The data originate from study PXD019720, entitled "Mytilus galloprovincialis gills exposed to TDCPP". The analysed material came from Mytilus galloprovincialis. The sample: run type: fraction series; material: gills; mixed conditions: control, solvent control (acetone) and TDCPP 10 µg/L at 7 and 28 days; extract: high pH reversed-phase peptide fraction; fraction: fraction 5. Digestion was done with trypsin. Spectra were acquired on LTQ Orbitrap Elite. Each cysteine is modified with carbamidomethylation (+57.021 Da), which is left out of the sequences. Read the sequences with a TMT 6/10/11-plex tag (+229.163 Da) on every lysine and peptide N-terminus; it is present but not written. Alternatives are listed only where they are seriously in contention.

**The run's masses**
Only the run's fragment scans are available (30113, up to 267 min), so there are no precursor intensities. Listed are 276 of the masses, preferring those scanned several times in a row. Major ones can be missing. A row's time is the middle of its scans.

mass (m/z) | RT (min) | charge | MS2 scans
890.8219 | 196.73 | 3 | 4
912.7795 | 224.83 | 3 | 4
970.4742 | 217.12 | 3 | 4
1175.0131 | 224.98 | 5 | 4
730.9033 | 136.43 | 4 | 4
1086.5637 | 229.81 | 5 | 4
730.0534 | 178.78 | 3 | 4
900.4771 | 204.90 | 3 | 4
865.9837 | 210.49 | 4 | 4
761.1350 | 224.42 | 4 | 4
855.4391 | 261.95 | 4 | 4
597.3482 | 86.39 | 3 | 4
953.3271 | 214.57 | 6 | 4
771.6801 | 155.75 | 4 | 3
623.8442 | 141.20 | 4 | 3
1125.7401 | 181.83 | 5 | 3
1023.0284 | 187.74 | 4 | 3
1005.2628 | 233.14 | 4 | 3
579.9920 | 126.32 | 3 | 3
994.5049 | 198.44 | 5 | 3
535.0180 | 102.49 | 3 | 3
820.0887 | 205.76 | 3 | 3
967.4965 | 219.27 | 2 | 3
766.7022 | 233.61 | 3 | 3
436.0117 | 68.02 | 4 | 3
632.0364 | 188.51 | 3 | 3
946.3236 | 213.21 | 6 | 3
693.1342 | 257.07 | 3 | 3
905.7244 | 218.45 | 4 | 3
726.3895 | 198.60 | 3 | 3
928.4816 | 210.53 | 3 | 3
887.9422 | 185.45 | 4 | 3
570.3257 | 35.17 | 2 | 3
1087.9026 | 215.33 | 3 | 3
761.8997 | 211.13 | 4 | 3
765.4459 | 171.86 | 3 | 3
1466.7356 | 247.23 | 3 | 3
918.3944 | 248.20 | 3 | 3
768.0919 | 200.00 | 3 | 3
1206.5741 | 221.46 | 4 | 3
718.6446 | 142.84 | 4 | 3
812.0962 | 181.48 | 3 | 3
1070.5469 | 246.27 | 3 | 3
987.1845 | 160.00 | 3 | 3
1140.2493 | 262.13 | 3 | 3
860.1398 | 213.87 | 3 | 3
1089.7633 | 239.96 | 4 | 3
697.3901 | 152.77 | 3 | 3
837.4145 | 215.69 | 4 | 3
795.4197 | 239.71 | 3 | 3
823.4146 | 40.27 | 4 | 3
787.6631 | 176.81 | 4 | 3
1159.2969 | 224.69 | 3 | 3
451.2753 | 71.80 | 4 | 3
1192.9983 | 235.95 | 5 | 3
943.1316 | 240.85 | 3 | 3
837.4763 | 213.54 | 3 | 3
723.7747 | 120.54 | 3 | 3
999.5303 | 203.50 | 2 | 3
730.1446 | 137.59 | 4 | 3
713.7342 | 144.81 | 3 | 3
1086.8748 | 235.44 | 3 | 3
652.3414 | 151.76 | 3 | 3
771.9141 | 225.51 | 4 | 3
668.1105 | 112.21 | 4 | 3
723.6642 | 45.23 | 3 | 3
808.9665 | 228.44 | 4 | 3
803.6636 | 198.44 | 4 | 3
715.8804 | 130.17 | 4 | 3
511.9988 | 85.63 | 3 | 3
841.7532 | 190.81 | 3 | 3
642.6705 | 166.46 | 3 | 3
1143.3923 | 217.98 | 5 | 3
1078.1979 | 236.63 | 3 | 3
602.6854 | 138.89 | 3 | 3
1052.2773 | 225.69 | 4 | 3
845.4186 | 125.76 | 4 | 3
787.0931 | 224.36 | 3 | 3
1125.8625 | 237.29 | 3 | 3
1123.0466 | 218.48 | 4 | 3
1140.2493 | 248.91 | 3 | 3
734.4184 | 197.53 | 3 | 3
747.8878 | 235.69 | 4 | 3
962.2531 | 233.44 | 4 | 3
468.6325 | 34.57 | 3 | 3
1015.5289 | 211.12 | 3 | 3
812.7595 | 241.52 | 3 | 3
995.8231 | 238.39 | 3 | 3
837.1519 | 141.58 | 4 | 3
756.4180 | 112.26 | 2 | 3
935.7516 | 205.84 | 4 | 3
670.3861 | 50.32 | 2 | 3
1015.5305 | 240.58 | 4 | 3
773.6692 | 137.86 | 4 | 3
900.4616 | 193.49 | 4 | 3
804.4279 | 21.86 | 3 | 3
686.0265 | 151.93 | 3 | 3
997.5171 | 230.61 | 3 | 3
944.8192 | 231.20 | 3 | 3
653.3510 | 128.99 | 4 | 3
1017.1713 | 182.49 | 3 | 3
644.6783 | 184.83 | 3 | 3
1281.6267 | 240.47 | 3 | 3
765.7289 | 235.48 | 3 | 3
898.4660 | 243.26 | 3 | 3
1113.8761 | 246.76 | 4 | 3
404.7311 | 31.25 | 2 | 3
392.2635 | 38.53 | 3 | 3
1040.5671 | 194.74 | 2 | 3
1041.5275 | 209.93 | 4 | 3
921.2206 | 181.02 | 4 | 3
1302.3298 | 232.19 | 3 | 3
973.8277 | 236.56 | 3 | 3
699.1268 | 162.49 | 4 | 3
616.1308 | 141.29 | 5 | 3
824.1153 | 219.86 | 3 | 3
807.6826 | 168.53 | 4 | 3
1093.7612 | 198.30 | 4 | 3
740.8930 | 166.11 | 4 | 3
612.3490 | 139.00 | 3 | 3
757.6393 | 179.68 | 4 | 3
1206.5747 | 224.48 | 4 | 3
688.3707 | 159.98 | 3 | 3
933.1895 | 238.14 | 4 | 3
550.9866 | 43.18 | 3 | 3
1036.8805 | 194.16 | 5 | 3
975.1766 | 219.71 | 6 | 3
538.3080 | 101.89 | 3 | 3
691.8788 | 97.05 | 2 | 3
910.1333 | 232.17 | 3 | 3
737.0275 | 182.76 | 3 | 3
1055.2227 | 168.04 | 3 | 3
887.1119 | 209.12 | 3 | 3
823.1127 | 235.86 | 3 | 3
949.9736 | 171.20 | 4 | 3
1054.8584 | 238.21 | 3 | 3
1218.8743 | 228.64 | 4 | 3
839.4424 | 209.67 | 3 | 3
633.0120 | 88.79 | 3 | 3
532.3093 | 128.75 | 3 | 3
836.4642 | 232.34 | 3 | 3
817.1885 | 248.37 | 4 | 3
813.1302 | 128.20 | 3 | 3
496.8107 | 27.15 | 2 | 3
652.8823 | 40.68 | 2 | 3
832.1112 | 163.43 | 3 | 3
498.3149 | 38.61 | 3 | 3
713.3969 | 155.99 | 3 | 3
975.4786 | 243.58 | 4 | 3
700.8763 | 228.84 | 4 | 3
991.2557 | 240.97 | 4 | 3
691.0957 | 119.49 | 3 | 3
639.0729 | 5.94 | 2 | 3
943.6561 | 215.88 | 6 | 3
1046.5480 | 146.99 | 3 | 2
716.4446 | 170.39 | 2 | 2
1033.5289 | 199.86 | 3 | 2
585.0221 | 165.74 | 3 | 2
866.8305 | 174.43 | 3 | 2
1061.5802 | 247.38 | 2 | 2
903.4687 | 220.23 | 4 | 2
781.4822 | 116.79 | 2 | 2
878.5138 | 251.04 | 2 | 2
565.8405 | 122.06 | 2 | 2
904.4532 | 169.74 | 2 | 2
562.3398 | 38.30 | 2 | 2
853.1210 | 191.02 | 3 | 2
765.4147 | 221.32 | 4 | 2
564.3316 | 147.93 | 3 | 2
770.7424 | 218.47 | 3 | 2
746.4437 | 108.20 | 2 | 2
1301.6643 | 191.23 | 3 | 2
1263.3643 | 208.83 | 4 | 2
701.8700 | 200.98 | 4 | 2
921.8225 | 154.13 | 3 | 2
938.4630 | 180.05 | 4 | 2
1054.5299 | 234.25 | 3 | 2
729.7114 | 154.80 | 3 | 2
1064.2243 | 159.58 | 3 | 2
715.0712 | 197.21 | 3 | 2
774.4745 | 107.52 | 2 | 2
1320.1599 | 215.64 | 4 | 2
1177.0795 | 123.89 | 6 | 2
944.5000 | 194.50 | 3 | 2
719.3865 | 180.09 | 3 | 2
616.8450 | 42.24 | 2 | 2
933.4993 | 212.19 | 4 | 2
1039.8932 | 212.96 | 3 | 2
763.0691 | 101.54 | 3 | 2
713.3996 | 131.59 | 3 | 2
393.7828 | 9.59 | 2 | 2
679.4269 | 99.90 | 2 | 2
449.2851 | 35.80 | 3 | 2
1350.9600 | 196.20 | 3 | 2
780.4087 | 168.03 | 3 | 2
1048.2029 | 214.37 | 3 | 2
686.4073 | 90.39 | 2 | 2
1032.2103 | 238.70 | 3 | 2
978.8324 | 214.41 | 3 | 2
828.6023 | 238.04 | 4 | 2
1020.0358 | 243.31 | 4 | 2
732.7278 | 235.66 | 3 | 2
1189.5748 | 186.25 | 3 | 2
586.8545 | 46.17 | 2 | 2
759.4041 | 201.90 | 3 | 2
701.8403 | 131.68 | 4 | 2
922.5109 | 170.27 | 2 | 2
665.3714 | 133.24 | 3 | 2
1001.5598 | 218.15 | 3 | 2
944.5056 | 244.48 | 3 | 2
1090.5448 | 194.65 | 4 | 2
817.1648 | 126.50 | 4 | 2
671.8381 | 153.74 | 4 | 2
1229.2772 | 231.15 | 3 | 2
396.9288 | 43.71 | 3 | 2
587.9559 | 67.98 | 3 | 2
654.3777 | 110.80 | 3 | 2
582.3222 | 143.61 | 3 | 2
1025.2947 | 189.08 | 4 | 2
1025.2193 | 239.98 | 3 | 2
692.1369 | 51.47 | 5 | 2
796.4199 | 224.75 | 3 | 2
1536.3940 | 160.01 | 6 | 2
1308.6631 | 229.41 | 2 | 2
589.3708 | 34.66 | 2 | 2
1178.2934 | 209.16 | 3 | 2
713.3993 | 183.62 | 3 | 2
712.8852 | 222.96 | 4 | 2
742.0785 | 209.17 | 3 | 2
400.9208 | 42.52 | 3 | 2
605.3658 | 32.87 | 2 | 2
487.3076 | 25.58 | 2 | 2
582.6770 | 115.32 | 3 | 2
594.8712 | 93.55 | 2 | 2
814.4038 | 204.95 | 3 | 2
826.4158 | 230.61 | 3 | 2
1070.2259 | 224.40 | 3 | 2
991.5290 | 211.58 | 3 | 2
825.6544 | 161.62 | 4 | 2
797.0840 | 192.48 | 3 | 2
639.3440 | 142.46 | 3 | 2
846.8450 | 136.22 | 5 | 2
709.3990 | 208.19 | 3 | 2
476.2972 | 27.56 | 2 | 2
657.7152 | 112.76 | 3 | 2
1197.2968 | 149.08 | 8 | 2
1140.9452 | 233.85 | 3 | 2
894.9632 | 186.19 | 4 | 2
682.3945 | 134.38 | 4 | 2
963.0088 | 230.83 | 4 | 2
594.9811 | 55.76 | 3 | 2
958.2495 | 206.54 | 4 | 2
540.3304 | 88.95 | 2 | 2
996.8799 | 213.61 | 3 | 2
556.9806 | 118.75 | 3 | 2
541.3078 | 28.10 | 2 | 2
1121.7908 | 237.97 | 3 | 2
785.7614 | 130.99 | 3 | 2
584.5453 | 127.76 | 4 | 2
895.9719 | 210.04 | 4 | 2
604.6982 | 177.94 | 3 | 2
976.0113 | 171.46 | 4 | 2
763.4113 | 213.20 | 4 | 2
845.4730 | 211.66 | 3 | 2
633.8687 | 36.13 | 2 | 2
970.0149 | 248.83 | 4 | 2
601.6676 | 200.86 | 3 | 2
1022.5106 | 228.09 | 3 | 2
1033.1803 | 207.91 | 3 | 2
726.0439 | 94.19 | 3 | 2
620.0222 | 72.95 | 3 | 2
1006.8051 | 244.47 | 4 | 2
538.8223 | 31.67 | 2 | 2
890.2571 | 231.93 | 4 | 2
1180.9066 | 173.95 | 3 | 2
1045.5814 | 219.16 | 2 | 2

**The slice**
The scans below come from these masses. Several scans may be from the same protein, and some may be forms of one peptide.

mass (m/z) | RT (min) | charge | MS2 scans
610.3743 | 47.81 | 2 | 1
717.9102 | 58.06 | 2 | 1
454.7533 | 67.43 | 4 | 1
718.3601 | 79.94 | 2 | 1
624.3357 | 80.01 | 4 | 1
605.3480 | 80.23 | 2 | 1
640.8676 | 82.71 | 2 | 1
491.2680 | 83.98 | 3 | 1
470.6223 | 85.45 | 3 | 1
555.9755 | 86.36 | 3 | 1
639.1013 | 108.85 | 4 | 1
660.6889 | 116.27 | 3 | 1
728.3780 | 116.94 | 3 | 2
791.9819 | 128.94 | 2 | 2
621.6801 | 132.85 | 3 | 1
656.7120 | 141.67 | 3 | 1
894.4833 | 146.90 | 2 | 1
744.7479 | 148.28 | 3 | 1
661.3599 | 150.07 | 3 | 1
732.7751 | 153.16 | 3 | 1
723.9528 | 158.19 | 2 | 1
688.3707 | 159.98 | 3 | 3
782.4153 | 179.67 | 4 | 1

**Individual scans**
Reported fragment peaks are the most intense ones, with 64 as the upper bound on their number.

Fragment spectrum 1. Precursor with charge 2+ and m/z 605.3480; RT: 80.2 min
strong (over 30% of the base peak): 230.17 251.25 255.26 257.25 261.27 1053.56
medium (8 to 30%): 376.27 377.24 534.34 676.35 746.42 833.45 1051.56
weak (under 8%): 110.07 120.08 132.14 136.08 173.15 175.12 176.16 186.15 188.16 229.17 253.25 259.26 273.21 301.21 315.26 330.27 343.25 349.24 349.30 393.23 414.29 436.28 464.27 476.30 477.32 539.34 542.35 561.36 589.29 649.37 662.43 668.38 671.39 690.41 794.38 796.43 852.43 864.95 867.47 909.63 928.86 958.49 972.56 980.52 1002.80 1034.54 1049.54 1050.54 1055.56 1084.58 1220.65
Labelled peaks:
376.27	y_1
477.32	y_2
534.34	y_3
649.37	y_4
746.42	y_5
833.45	y_6
377.24	b_1
464.27	b_2
676.35	b_4
349.24	a_1
436.28	a_2
120.08	imm. F
230.17	cleaved tag
Proposed peptide: FSPDGTK
Confidence: strong
Runners-up: none
Protein: Acylamino-acid-releasing enzyme (MGAL_10B084069, A0A8B6HG56)

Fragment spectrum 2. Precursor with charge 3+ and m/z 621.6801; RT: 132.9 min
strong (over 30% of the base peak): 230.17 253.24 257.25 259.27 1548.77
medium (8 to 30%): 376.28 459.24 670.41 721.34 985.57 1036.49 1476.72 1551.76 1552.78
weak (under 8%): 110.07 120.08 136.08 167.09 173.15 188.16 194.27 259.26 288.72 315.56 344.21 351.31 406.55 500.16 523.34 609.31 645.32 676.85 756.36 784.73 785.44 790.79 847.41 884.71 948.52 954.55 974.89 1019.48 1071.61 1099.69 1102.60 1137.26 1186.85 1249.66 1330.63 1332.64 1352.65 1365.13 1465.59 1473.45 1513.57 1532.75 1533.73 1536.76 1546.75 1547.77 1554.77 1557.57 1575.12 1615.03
Labelled peaks:
376.28	y_1
523.34	y_2
670.41	y_3
785.44	y_4
344.21	b_1
459.24	b_2
721.34	b_4
120.08	imm. F
230.17	cleaved tag
Proposed peptide: NDFDKDFFK
Confidence: strong
Runners-up: none
Protein: SHSP domain-containing protein (MGAL_10B047639, A0A8B6BF70)

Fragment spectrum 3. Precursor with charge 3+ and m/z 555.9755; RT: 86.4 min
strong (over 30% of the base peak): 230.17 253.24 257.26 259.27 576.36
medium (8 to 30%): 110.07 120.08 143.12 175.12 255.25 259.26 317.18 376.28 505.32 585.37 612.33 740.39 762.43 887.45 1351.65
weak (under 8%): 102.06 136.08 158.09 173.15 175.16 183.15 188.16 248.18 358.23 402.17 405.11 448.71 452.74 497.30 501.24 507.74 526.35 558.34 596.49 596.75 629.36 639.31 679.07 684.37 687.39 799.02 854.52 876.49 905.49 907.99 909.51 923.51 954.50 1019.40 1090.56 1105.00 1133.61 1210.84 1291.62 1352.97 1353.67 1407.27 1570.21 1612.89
Labelled peaks:
376.28	y_1
505.32	y_2
576.36	y_3
762.43	y_4
909.51	y_5
358.23	b_1
629.36	b_3
452.74	b_5++
1090.56	b_6
558.34	y_3-H2O
497.30	b_2-NH3
612.33	b_3-NH3
740.39	b_4-NH3
887.45	b_5-NH3
102.06	imm. E
120.08	imm. F
230.17	cleaved tag
Proposed peptide: QRDQFWAEK
Confidence: very strong
Runners-up: none
Protein: Drebrin-like protein (MGAL_10B017490, A0A8B6H197)

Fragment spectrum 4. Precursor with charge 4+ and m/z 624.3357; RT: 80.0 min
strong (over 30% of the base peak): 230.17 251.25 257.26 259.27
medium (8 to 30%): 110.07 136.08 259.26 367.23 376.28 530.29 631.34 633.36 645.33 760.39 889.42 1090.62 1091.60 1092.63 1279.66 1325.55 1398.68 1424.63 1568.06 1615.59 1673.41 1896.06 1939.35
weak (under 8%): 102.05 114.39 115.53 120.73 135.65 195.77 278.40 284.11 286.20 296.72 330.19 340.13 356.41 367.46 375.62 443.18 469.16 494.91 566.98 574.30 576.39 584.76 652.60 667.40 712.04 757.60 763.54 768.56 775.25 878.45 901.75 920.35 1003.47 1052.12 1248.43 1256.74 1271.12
Labelled peaks:
376.28	y_1
367.23	b_1
530.29	b_2
631.34	b_3
760.39	b_4
889.42	b_5
102.05	imm. E
110.07	imm. H
136.08	imm. Y
230.17	cleaved tag
Proposed peptide: HYTEEVAANDKECIK
Confidence: strong
Runners-up: none
Protein: Proteasome subunit alpha type (MGAL_10B051070, A0A8B6HUT7)

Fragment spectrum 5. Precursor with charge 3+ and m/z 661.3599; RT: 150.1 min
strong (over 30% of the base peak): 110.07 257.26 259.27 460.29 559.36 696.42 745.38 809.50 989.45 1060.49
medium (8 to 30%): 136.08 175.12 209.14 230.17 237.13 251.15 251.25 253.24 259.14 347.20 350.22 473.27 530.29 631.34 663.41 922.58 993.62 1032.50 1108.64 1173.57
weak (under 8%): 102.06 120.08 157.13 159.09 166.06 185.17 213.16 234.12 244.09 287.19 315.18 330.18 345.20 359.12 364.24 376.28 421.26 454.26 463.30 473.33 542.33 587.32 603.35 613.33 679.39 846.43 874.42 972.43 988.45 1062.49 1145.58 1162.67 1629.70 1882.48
Labelled peaks:
175.12	y_1
347.20	y_3
460.29	y_4
559.36	y_5
696.42	y_6
809.50	y_7
922.58	y_8
993.62	y_9
1108.64	y_10
287.19	b_1
473.27	b_2
530.29	b_3
631.34	b_4
745.38	b_5
874.42	b_6
989.45	b_7
1060.49	b_8
1173.57	b_9
259.14	y_2-NH3
330.18	y_3-NH3
542.33	y_5-NH3
679.39	y_6-NH3
613.33	b_4-H2O
972.43	b_7-NH3
603.35	a_4
846.43	a_6
1032.50	a_8
1145.58	a_9
185.17	internal VI-CO
209.14	internal HV-CO
213.16	internal VI
237.13	internal HV
244.09	internal NE
251.15	internal IH
350.22	internal IHV
359.12	internal NED
364.24	internal IIH
421.26	internal HVIA
463.30	internal IIHV
102.06	imm. E
110.07	imm. H
159.09	imm. W
230.17	cleaved tag
Proposed peptide: GWGTNEDAIIHVIATR
Confidence: very strong
Runners-up: none
Protein: Annexin (MGAL_10B023205, A0A8B6D3G0)

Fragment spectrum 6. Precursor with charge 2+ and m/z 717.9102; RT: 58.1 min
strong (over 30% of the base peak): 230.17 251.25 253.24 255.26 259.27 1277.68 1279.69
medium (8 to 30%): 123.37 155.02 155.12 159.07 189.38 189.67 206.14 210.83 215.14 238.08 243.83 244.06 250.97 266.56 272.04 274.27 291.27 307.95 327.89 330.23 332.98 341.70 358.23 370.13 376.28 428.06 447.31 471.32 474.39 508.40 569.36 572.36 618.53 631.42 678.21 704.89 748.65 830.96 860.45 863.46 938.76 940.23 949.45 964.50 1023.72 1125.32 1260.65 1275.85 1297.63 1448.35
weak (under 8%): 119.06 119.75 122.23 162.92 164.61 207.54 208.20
Labelled peaks:
376.28	y_1
447.31	y_2
863.46	y_5
964.50	y_6
358.23	b_1
471.32	b_2
572.36	b_3
860.45	b_5
330.23	a_1
230.17	cleaved tag
Proposed peptide: QLTQCQAK
Confidence: strong
Runners-up: none
Protein: Coiled-coil domain-containing protein 40 (MGAL_10B003440, A0A8B6EYH3)

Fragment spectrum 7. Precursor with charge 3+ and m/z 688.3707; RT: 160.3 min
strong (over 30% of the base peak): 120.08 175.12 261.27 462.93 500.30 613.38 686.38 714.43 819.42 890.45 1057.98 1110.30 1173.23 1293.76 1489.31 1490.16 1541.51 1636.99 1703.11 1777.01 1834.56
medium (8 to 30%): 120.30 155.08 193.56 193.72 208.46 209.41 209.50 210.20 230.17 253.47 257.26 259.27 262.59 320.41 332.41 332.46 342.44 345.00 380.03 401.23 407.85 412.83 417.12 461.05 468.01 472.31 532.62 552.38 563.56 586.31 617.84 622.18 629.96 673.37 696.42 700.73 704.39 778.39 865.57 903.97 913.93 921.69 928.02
Labelled peaks:
175.12	y_1
704.39	y_6
819.42	y_7
890.45	y_8
401.23	b_3
500.30	b_4
613.38	b_5
714.43	b_6
686.38	y_6-H2O
696.42	b_6-H2O
472.31	a_4
120.08	imm. F
230.17	cleaved tag
Proposed peptide: GGGVLTPGSAFADTSLIDR
Confidence: strong
Runners-up: none
Protein: Saccharopine dehydrogenase-like C-terminal domain-containing protein (MGAL_10B000872, A0A8B6G851)

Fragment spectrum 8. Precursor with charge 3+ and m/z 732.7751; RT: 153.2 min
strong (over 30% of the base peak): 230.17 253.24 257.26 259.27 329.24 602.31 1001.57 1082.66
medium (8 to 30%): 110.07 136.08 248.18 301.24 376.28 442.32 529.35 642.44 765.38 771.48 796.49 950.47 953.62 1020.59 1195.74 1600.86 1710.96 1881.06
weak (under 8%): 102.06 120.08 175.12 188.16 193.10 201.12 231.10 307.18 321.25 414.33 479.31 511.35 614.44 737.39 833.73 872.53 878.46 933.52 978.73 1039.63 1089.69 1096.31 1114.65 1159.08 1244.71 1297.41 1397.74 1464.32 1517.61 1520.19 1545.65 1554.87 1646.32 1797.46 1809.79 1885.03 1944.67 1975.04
Labelled peaks:
376.28	y_1
953.62	y_4
1082.66	y_5
1195.74	y_6
1554.87	y_9
329.24	b_1
442.32	b_2
529.35	b_3
642.44	b_4
771.48	b_5
872.53	b_6
1001.57	b_7
1114.65	b_8
511.35	b_3-H2O
301.24	a_1
414.33	a_2
614.44	a_4
102.06	imm. E
136.08	imm. Y
230.17	cleaved tag
Proposed peptide: VLSLETEIEGYKK
Confidence: very strong
Runners-up: none
Protein: Coiled-coil domain-containing protein 40 (MGAL_10B003440, A0A8B6EYH3)

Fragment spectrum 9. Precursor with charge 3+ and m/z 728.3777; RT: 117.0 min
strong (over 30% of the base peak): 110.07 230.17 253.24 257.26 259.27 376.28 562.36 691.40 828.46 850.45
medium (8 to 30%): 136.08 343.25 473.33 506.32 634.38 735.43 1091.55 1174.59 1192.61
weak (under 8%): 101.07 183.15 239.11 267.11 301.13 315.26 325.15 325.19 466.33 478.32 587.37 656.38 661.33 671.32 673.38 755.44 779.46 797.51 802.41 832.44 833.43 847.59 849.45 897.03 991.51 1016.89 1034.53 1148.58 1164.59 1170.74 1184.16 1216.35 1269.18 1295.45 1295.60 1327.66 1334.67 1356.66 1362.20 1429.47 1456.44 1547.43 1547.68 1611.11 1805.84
Labelled peaks:
376.28	y_1
562.36	y_2
691.40	y_3
828.46	y_4
991.51	y_5
343.25	b_1
506.32	b_2
634.38	b_3
735.43	b_4
850.45	b_5
1034.53	b_7
1091.55	b_8
1192.61	b_9
673.38	y_3-H2O
832.44	b_5-H2O
833.43	b_5-NH3
1174.59	b_9-H2O
315.26	a_1
478.32	a_2
239.11	internal HE-CO
267.11	internal HE
301.13	internal YH
101.07	imm. Q
110.07	imm. H
136.08	imm. Y
230.17	cleaved tag
Proposed peptide: LYQTDPSGTYHEWK
Confidence: very strong
Runners-up: none
Protein: Proteasome subunit alpha type (MGAL_10B051070, A0A8B6HUT7)

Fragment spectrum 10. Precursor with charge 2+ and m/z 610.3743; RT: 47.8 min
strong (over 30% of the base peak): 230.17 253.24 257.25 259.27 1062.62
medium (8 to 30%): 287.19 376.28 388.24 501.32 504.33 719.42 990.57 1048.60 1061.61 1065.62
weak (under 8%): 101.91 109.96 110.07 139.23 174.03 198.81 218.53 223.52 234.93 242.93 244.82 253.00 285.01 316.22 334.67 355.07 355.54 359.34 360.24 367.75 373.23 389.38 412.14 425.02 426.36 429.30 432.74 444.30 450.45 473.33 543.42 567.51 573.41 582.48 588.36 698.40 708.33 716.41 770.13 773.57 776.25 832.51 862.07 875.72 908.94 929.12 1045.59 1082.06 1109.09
Labelled peaks:
376.28	y_1
504.33	y_2
719.42	y_4
832.51	y_5
287.19	b_1
388.24	b_2
501.32	b_3
588.36	b_4
716.41	b_5
698.40	b_5-H2O
360.24	a_2
473.33	a_3
230.17	cleaved tag
Proposed peptide: GTISQQK
Confidence: strong
Runners-up: none
Protein: Mitochondrial 2-oxodicarboxylate carrier (MGAL_10B053799, A0A8B6GAI8)

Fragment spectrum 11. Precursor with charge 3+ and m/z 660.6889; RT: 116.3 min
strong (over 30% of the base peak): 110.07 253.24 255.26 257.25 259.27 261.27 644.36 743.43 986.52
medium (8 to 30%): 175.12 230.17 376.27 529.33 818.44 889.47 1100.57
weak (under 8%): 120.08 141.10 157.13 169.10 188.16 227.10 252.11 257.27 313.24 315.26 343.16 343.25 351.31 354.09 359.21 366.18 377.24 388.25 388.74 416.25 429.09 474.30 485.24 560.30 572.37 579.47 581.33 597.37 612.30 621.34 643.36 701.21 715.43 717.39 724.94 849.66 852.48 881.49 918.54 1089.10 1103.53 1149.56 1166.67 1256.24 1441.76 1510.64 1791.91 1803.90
Labelled peaks:
175.12	y_1
474.30	y_4
717.39	y_6
818.44	y_7
889.47	y_8
986.52	y_9
1100.57	y_10
416.25	b_1
529.33	b_2
644.36	b_3
743.43	b_4
388.25	a_1
715.43	a_4
141.10	internal PA-CO
169.10	internal PA
252.11	internal HN
343.16	internal NEV
612.30	internal PATNEV
110.07	imm. H
230.17	cleaved tag
Proposed peptide: WIDVHNPATNEVVTR
Confidence: very strong
Runners-up: none
Protein: Aldehyde dehydrogenase domain-containing protein (MGAL_10B070901, A0A8B6EUV2)

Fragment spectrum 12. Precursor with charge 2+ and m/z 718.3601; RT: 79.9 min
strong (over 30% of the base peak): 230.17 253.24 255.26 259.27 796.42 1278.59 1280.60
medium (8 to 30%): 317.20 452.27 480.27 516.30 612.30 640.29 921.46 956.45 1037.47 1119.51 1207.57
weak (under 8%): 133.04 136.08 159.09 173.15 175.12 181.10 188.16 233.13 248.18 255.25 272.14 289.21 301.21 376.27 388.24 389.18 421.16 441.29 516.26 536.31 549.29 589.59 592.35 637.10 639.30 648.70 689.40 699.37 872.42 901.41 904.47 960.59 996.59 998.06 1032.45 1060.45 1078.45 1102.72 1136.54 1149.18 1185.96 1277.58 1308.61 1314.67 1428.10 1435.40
Labelled peaks:
376.27	y_1
536.31	y_2
699.37	y_3
796.42	y_4
956.45	y_5
1119.51	y_6
317.20	b_1
480.27	b_2
640.29	b_3
1060.45	b_6
289.21	a_1
452.27	a_2
612.30	a_3
1032.45	a_6
421.16	internal YCP
133.04	imm. C(cam)
136.08	imm. Y
230.17	cleaved tag
Proposed peptide: SYCPYCK
Confidence: very strong
Runners-up: none
Protein: Glutaredoxin 3 (MGAL_10B013905, A0A8B6FCK0)

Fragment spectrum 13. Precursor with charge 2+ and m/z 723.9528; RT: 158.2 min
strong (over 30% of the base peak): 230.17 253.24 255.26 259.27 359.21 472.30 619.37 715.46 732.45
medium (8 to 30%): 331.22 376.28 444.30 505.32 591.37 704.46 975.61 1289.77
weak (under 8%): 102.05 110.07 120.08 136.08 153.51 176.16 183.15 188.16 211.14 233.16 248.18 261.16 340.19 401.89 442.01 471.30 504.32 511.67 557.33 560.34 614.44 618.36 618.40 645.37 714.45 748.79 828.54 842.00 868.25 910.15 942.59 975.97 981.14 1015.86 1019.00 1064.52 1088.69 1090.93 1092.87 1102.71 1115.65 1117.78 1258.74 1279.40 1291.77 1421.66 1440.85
Labelled peaks:
376.28	y_1
505.32	y_2
618.40	y_3
715.46	y_4
828.54	y_5
975.61	y_6
1088.69	y_7
359.21	b_1
472.30	b_2
619.37	b_3
732.45	b_4
942.59	b_6
331.22	a_1
444.30	a_2
591.37	a_3
704.46	a_4
183.15	internal IP-CO
211.14	internal IP
233.16	internal IF-CO
261.16	internal IF
340.19	internal PIE
471.30	internal IFIP
102.05	imm. E
120.08	imm. F
230.17	cleaved tag
Proposed peptide: EIFIPIEK
Confidence: very strong
Runners-up: none
Protein: SHSP domain-containing protein (MGAL_10B047639, A0A8B6BF70)

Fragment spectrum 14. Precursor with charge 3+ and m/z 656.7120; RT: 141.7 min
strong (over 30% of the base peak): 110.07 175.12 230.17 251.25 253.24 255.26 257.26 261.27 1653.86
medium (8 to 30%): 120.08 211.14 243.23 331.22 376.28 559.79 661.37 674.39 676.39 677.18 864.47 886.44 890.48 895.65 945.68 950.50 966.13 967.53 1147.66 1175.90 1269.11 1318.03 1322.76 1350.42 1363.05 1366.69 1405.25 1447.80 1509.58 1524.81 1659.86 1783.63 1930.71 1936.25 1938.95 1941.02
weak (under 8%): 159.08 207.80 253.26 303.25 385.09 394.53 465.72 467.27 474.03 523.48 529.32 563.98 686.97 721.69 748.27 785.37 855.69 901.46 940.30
Labelled peaks:
175.12	y_1
661.37	y_5
1147.66	y_7
1524.81	y_10
331.22	b_1
674.39	b_4
950.50	b_6
120.08	imm. F
230.17	cleaved tag
Proposed peptide: TITEFEKPLFER
Confidence: strong
Runners-up: none
Protein: Dynein heavy chain, axonemal (MGAL_10B040134, A0A8B6GK18)

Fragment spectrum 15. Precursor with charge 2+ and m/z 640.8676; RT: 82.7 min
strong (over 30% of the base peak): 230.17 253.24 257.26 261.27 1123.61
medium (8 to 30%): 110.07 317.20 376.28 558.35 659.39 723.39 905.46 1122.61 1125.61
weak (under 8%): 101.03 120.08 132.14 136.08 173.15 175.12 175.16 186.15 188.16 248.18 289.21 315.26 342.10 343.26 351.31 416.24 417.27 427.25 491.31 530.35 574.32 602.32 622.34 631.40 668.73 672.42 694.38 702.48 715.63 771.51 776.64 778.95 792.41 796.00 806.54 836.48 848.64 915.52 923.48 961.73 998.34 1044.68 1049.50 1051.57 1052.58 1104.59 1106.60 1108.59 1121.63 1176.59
Labelled peaks:
376.28	y_1
491.31	y_2
622.34	y_3
723.39	y_4
836.48	y_5
317.20	b_1
558.35	b_3
659.39	b_4
905.46	b_6
427.25	b_2-H2O
289.21	a_1
417.27	a_2
530.35	a_3
631.40	a_4
230.17	cleaved tag
Proposed peptide: SQLTMDK
Confidence: strong
Runners-up: none
Protein: Coiled-coil domain-containing protein 40 (MGAL_10B003440, A0A8B6EYH3)

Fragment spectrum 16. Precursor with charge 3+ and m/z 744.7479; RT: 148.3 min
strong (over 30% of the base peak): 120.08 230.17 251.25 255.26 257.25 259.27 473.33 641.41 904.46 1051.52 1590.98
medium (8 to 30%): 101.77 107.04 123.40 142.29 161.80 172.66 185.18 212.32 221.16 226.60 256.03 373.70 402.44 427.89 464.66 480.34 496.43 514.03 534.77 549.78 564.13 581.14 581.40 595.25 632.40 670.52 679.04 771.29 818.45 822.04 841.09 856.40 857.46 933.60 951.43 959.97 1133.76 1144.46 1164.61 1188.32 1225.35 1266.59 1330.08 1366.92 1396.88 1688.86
Labelled peaks:
473.33	y_2
641.41	y_4
904.46	b_7
1051.52	b_8
1164.61	b_9
1688.86	b_14
120.08	imm. F
230.17	cleaved tag
Proposed peptide: SSLTNDGFLQVEAPAPK
Confidence: strong
Runners-up: none
Protein: SHSP domain-containing protein (MGAL_10B047639, A0A8B6BF70)

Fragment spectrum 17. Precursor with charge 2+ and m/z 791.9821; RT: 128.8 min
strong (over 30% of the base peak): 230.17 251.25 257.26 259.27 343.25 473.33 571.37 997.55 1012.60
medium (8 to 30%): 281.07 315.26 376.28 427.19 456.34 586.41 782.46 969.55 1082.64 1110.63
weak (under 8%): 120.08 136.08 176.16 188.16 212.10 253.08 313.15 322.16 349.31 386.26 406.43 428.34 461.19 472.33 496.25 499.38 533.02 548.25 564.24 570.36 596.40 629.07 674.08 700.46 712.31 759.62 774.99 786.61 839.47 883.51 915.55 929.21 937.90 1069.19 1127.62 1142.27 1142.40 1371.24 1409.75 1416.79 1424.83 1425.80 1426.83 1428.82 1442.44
Labelled peaks:
376.28	y_1
473.33	y_2
586.41	y_3
700.46	y_4
915.55	y_6
1012.60	y_7
1127.62	y_8
343.25	b_1
456.34	b_2
571.37	b_3
782.46	b_5
883.51	b_6
997.55	b_7
1110.63	b_8
315.26	a_1
428.34	a_2
969.55	a_7
1082.64	a_8
212.10	internal PN
313.15	internal PNT
427.19	internal PNTN
230.17	cleaved tag
Proposed peptide: ILDPNTNLPK
Confidence: very strong
Runners-up: none
Protein: Drebrin-like protein (MGAL_10B017490, A0A8B6H197)

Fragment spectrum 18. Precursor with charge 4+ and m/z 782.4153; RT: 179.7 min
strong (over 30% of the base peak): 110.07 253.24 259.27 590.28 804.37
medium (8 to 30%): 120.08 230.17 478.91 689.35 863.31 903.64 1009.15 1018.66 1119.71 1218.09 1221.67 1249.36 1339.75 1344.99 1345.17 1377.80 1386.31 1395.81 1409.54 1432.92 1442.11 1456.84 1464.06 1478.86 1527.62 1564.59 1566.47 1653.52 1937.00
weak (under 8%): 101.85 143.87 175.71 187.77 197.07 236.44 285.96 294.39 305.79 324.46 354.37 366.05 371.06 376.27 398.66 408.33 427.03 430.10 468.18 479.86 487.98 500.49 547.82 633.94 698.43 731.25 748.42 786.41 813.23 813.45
Labelled peaks:
376.27	y_1
903.64	y_4
1018.66	y_5
1119.71	y_6
1395.81	y_8
590.28	b_3
689.35	b_4
804.37	b_5
1377.80	y_8-H2O
1478.86	y_9-H2O
110.07	imm. H
120.08	imm. F
230.17	cleaved tag
Proposed peptide: NMDVDHNDFLSLTEFTDGLKK
Confidence: strong
Runners-up: none
Protein: EF-hand domain-containing protein (MGAL_10B024409, A0A8B6CN84)

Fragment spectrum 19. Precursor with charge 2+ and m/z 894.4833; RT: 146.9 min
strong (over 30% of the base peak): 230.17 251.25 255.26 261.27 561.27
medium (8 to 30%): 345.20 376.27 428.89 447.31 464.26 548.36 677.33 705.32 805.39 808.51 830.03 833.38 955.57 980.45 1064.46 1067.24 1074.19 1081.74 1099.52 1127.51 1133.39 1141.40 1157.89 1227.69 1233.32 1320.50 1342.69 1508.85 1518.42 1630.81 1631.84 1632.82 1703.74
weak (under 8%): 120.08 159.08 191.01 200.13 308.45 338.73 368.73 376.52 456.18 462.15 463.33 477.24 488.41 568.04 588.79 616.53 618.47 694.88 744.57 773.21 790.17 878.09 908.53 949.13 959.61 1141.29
Labelled peaks:
376.27	y_1
447.31	y_2
548.36	y_3
808.51	y_5
1227.69	y_9
345.20	b_1
561.27	b_3
705.32	b_5
833.38	b_6
980.45	b_7
1127.51	b_8
677.33	a_5
805.39	a_6
1099.52	a_8
120.08	imm. F
230.17	cleaved tag
Proposed peptide: DTN(+0.98)GSQFFITAK
Confidence: very strong
Runners-up: none
Protein: Peptidyl-prolyl cis-trans isomerase (MGAL_10B044806, A0A8B6FTW5)

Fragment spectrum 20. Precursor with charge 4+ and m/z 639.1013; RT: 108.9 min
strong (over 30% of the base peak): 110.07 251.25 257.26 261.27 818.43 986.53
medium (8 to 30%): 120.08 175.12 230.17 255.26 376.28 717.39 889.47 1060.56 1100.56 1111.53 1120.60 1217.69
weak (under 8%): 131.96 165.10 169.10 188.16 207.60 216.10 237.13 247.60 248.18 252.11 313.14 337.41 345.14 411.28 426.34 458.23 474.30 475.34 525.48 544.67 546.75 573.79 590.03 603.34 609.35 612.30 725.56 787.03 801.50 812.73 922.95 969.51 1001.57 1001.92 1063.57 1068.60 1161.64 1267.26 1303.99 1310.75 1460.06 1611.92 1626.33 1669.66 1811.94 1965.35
Compared with scan 11, this peptide measures about 573.33 Da heavier. Shared peaks include that scan's y_1, y_4, y_6, y_7, y_8, y_9 and y_10. Moved by the same mass: that scan's b_3 to 1217.69 (b_6 here).
Labelled peaks:
175.12	y_1
474.30	y_4
603.34	y_5
717.39	y_6
818.43	y_7
889.47	y_8
986.53	y_9
1100.56	y_10
1217.69	b_6
609.35	b_6++
969.51	y_9-NH3
169.10	internal PA
216.10	internal TN
237.13	internal VH
252.11	internal HN
345.14	internal TNE
612.30	internal PATNEV
110.07	imm. H
230.17	cleaved tag
Proposed peptide: TDKWIDVHNPATNEVVTR
Confidence: very strong
Runners-up: none
Protein: Aldehyde dehydrogenase domain-containing protein (MGAL_10B070901, A0A8B6EUV2)

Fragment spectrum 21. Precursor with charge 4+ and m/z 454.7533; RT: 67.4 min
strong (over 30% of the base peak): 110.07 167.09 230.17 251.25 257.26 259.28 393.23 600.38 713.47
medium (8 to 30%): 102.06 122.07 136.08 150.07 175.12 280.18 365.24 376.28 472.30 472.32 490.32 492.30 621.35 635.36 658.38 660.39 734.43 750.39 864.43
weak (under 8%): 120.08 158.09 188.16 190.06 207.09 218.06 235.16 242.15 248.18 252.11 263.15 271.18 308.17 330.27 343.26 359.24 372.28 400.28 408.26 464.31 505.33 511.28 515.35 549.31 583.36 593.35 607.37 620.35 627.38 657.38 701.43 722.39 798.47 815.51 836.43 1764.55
Labelled peaks:
175.12	y_1
815.51	y_4
408.26	y_4++
393.23	b_1
492.30	b_2
621.35	b_3
750.39	b_4
864.43	b_5
158.09	y_1-NH3
515.35	y_2-NH3
701.43	y_3-NH3
365.24	a_1
464.31	a_2
593.35	a_3
722.39	a_4
836.43	a_5
102.06	imm. E
110.07	imm. H
136.08	imm. Y
230.17	cleaved tag
Proposed peptide: YVEENHPWKR
Confidence: very strong
Runners-up: none
Protein: cysteine--tRNA ligase (MGAL_10B051928, A0A8B6F3Y2)

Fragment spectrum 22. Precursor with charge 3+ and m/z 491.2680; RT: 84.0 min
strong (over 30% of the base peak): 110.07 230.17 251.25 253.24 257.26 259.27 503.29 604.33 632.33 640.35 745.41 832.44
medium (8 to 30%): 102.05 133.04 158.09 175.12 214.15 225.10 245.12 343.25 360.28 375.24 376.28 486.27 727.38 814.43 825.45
Labelled peaks:
175.12	y_1
375.24	y_3
640.35	y_5
727.38	y_6
343.25	b_1
503.29	b_2
632.33	b_3
745.41	b_4
832.44	b_5
158.09	y_1-NH3
245.12	y_2-NH3
486.27	y_4-NH3
814.43	b_5-H2O
604.33	a_3
225.10	internal SH
102.05	imm. E
110.07	imm. H
133.04	imm. C(cam)
230.17	cleaved tag
Proposed peptide: LCELSHQISR
Confidence: very strong
Runners-up: none
Protein: Leucine-rich repeat-containing protein 34 (MGAL_10B070641, A0A8B6E320)

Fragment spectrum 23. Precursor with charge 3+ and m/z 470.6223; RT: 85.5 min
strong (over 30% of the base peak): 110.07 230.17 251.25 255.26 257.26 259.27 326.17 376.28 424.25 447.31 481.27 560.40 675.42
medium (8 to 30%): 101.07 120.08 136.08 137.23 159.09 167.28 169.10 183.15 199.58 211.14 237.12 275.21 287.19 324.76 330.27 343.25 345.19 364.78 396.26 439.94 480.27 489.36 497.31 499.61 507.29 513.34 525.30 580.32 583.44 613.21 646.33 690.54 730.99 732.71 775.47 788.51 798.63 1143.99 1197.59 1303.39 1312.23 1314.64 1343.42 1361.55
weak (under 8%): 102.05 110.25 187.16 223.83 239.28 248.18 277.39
Labelled peaks:
376.28	y_1
447.31	y_2
560.40	y_3
675.42	y_4
788.51	y_5
287.19	b_1
424.25	b_2
525.30	b_3
507.29	b_3-H2O
396.26	a_2
497.31	a_3
326.17	internal PLD
110.07	imm. H
230.17	cleaved tag
Proposed peptide: GHTPLDLAK
Confidence: very strong
Runners-up: none
Protein: Uncharacterized protein (MGAL_10B030424, A0A8B6HGL0)

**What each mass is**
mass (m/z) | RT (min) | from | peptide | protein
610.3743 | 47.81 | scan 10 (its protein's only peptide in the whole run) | GTISQQK | Mitochondrial 2-oxodicarboxylate carrier (A0A8B6GAI8) (rests on one peptide)
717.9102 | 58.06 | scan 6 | QLTQCQAK | Coiled-coil domain-containing protein 40 (A0A8B6EYH3)
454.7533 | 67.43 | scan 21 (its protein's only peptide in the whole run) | YVEENHPWKR | cysteine--tRNA ligase (A0A8B6F3Y2) (rests on one peptide)
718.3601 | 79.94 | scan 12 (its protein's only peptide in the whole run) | SYCPYCK | Glutaredoxin 3 (A0A8B6FCK0) (rests on one peptide)
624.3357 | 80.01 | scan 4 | HYTEEVAANDKECIK | Proteasome subunit alpha type (A0A8B6HUT7)
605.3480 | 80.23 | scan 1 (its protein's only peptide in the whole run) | FSPDGTK | Acylamino-acid-releasing enzyme (A0A8B6HG56) (rests on one peptide)
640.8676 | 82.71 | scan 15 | SQLTMDK | Coiled-coil domain-containing protein 40 (A0A8B6EYH3)
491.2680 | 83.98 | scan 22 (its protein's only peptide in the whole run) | LCELSHQISR | Leucine-rich repeat-containing protein 34 (A0A8B6E320) (rests on one peptide)
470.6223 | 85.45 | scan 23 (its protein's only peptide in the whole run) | GHTPLDLAK | Uncharacterized protein (A0A8B6HGL0) (rests on one peptide)
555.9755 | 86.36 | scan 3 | QRDQFWAEK | Drebrin-like protein (A0A8B6H197)
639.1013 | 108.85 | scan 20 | TDKWIDVHNPATNEVVTR | Aldehyde dehydrogenase domain-containing protein (A0A8B6EUV2)
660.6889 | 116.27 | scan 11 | WIDVHNPATNEVVTR | Aldehyde dehydrogenase domain-containing protein (A0A8B6EUV2)
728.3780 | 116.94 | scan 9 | LYQTDPSGTYHEWK | Proteasome subunit alpha type (A0A8B6HUT7)
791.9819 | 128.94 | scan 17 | ILDPNTNLPK | Drebrin-like protein (A0A8B6H197)
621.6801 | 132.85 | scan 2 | NDFDKDFFK | SHSP domain-containing protein (A0A8B6BF70)
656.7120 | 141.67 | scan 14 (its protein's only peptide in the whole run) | TITEFEKPLFER | Dynein heavy chain, axonemal (A0A8B6GK18) (rests on one peptide)
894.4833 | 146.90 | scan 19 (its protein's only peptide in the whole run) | DTN(+0.98)GSQFFITAK | Peptidyl-prolyl cis-trans isomerase (A0A8B6FTW5) (rests on one peptide)
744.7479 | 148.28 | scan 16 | SSLTNDGFLQVEAPAPK | SHSP domain-containing protein (A0A8B6BF70)
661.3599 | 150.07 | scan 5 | GWGTNEDAIIHVIATR | Annexin (A0A8B6D3G0)
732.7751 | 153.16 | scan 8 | VLSLETEIEGYKK | Coiled-coil domain-containing protein 40 (A0A8B6EYH3)
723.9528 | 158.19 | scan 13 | EIFIPIEK | SHSP domain-containing protein (A0A8B6BF70)
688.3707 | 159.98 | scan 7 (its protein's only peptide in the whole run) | GGGVLTPGSAFADTSLIDR | Saccharopine dehydrogenase-like C-terminal domain-containing protein (A0A8B6G851) (rests on one peptide)
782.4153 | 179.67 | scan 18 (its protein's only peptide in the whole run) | NMDVDHNDFLSLTEFTDGLKK | EF-hand domain-containing protein (A0A8B6CN84) (rests on one peptide)

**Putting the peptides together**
- Scans 2, 13 and 16: 3 peptides of SHSP domain-containing protein (MGAL_10B047639, A0A8B6BF70). These scans cover residues 37-45, 148-164 and 171-178 of its 181 residues.
- Scans 3 and 17: 2 peptides of Drebrin-like protein (MGAL_10B017490, A0A8B6H197). These scans cover residues 69-78 and 174-182 of its 547 residues.
- Scans 4 and 9: 2 peptides of Proteasome subunit alpha type (MGAL_10B051070, A0A8B6HUT7). These scans cover residues 146-159 and 177-191 of its 249 residues.
- Scans 6, 8 and 15: 3 peptides of Coiled-coil domain-containing protein 40 (MGAL_10B003440, A0A8B6EYH3). These scans cover residues 57-69, 98-105 and 168-174 of its 671 residues.
- Scans 11 and 20: 2 peptides of Aldehyde dehydrogenase domain-containing protein (MGAL_10B070901, A0A8B6EUV2). These scans cover residues 45-62 of its 136 residues.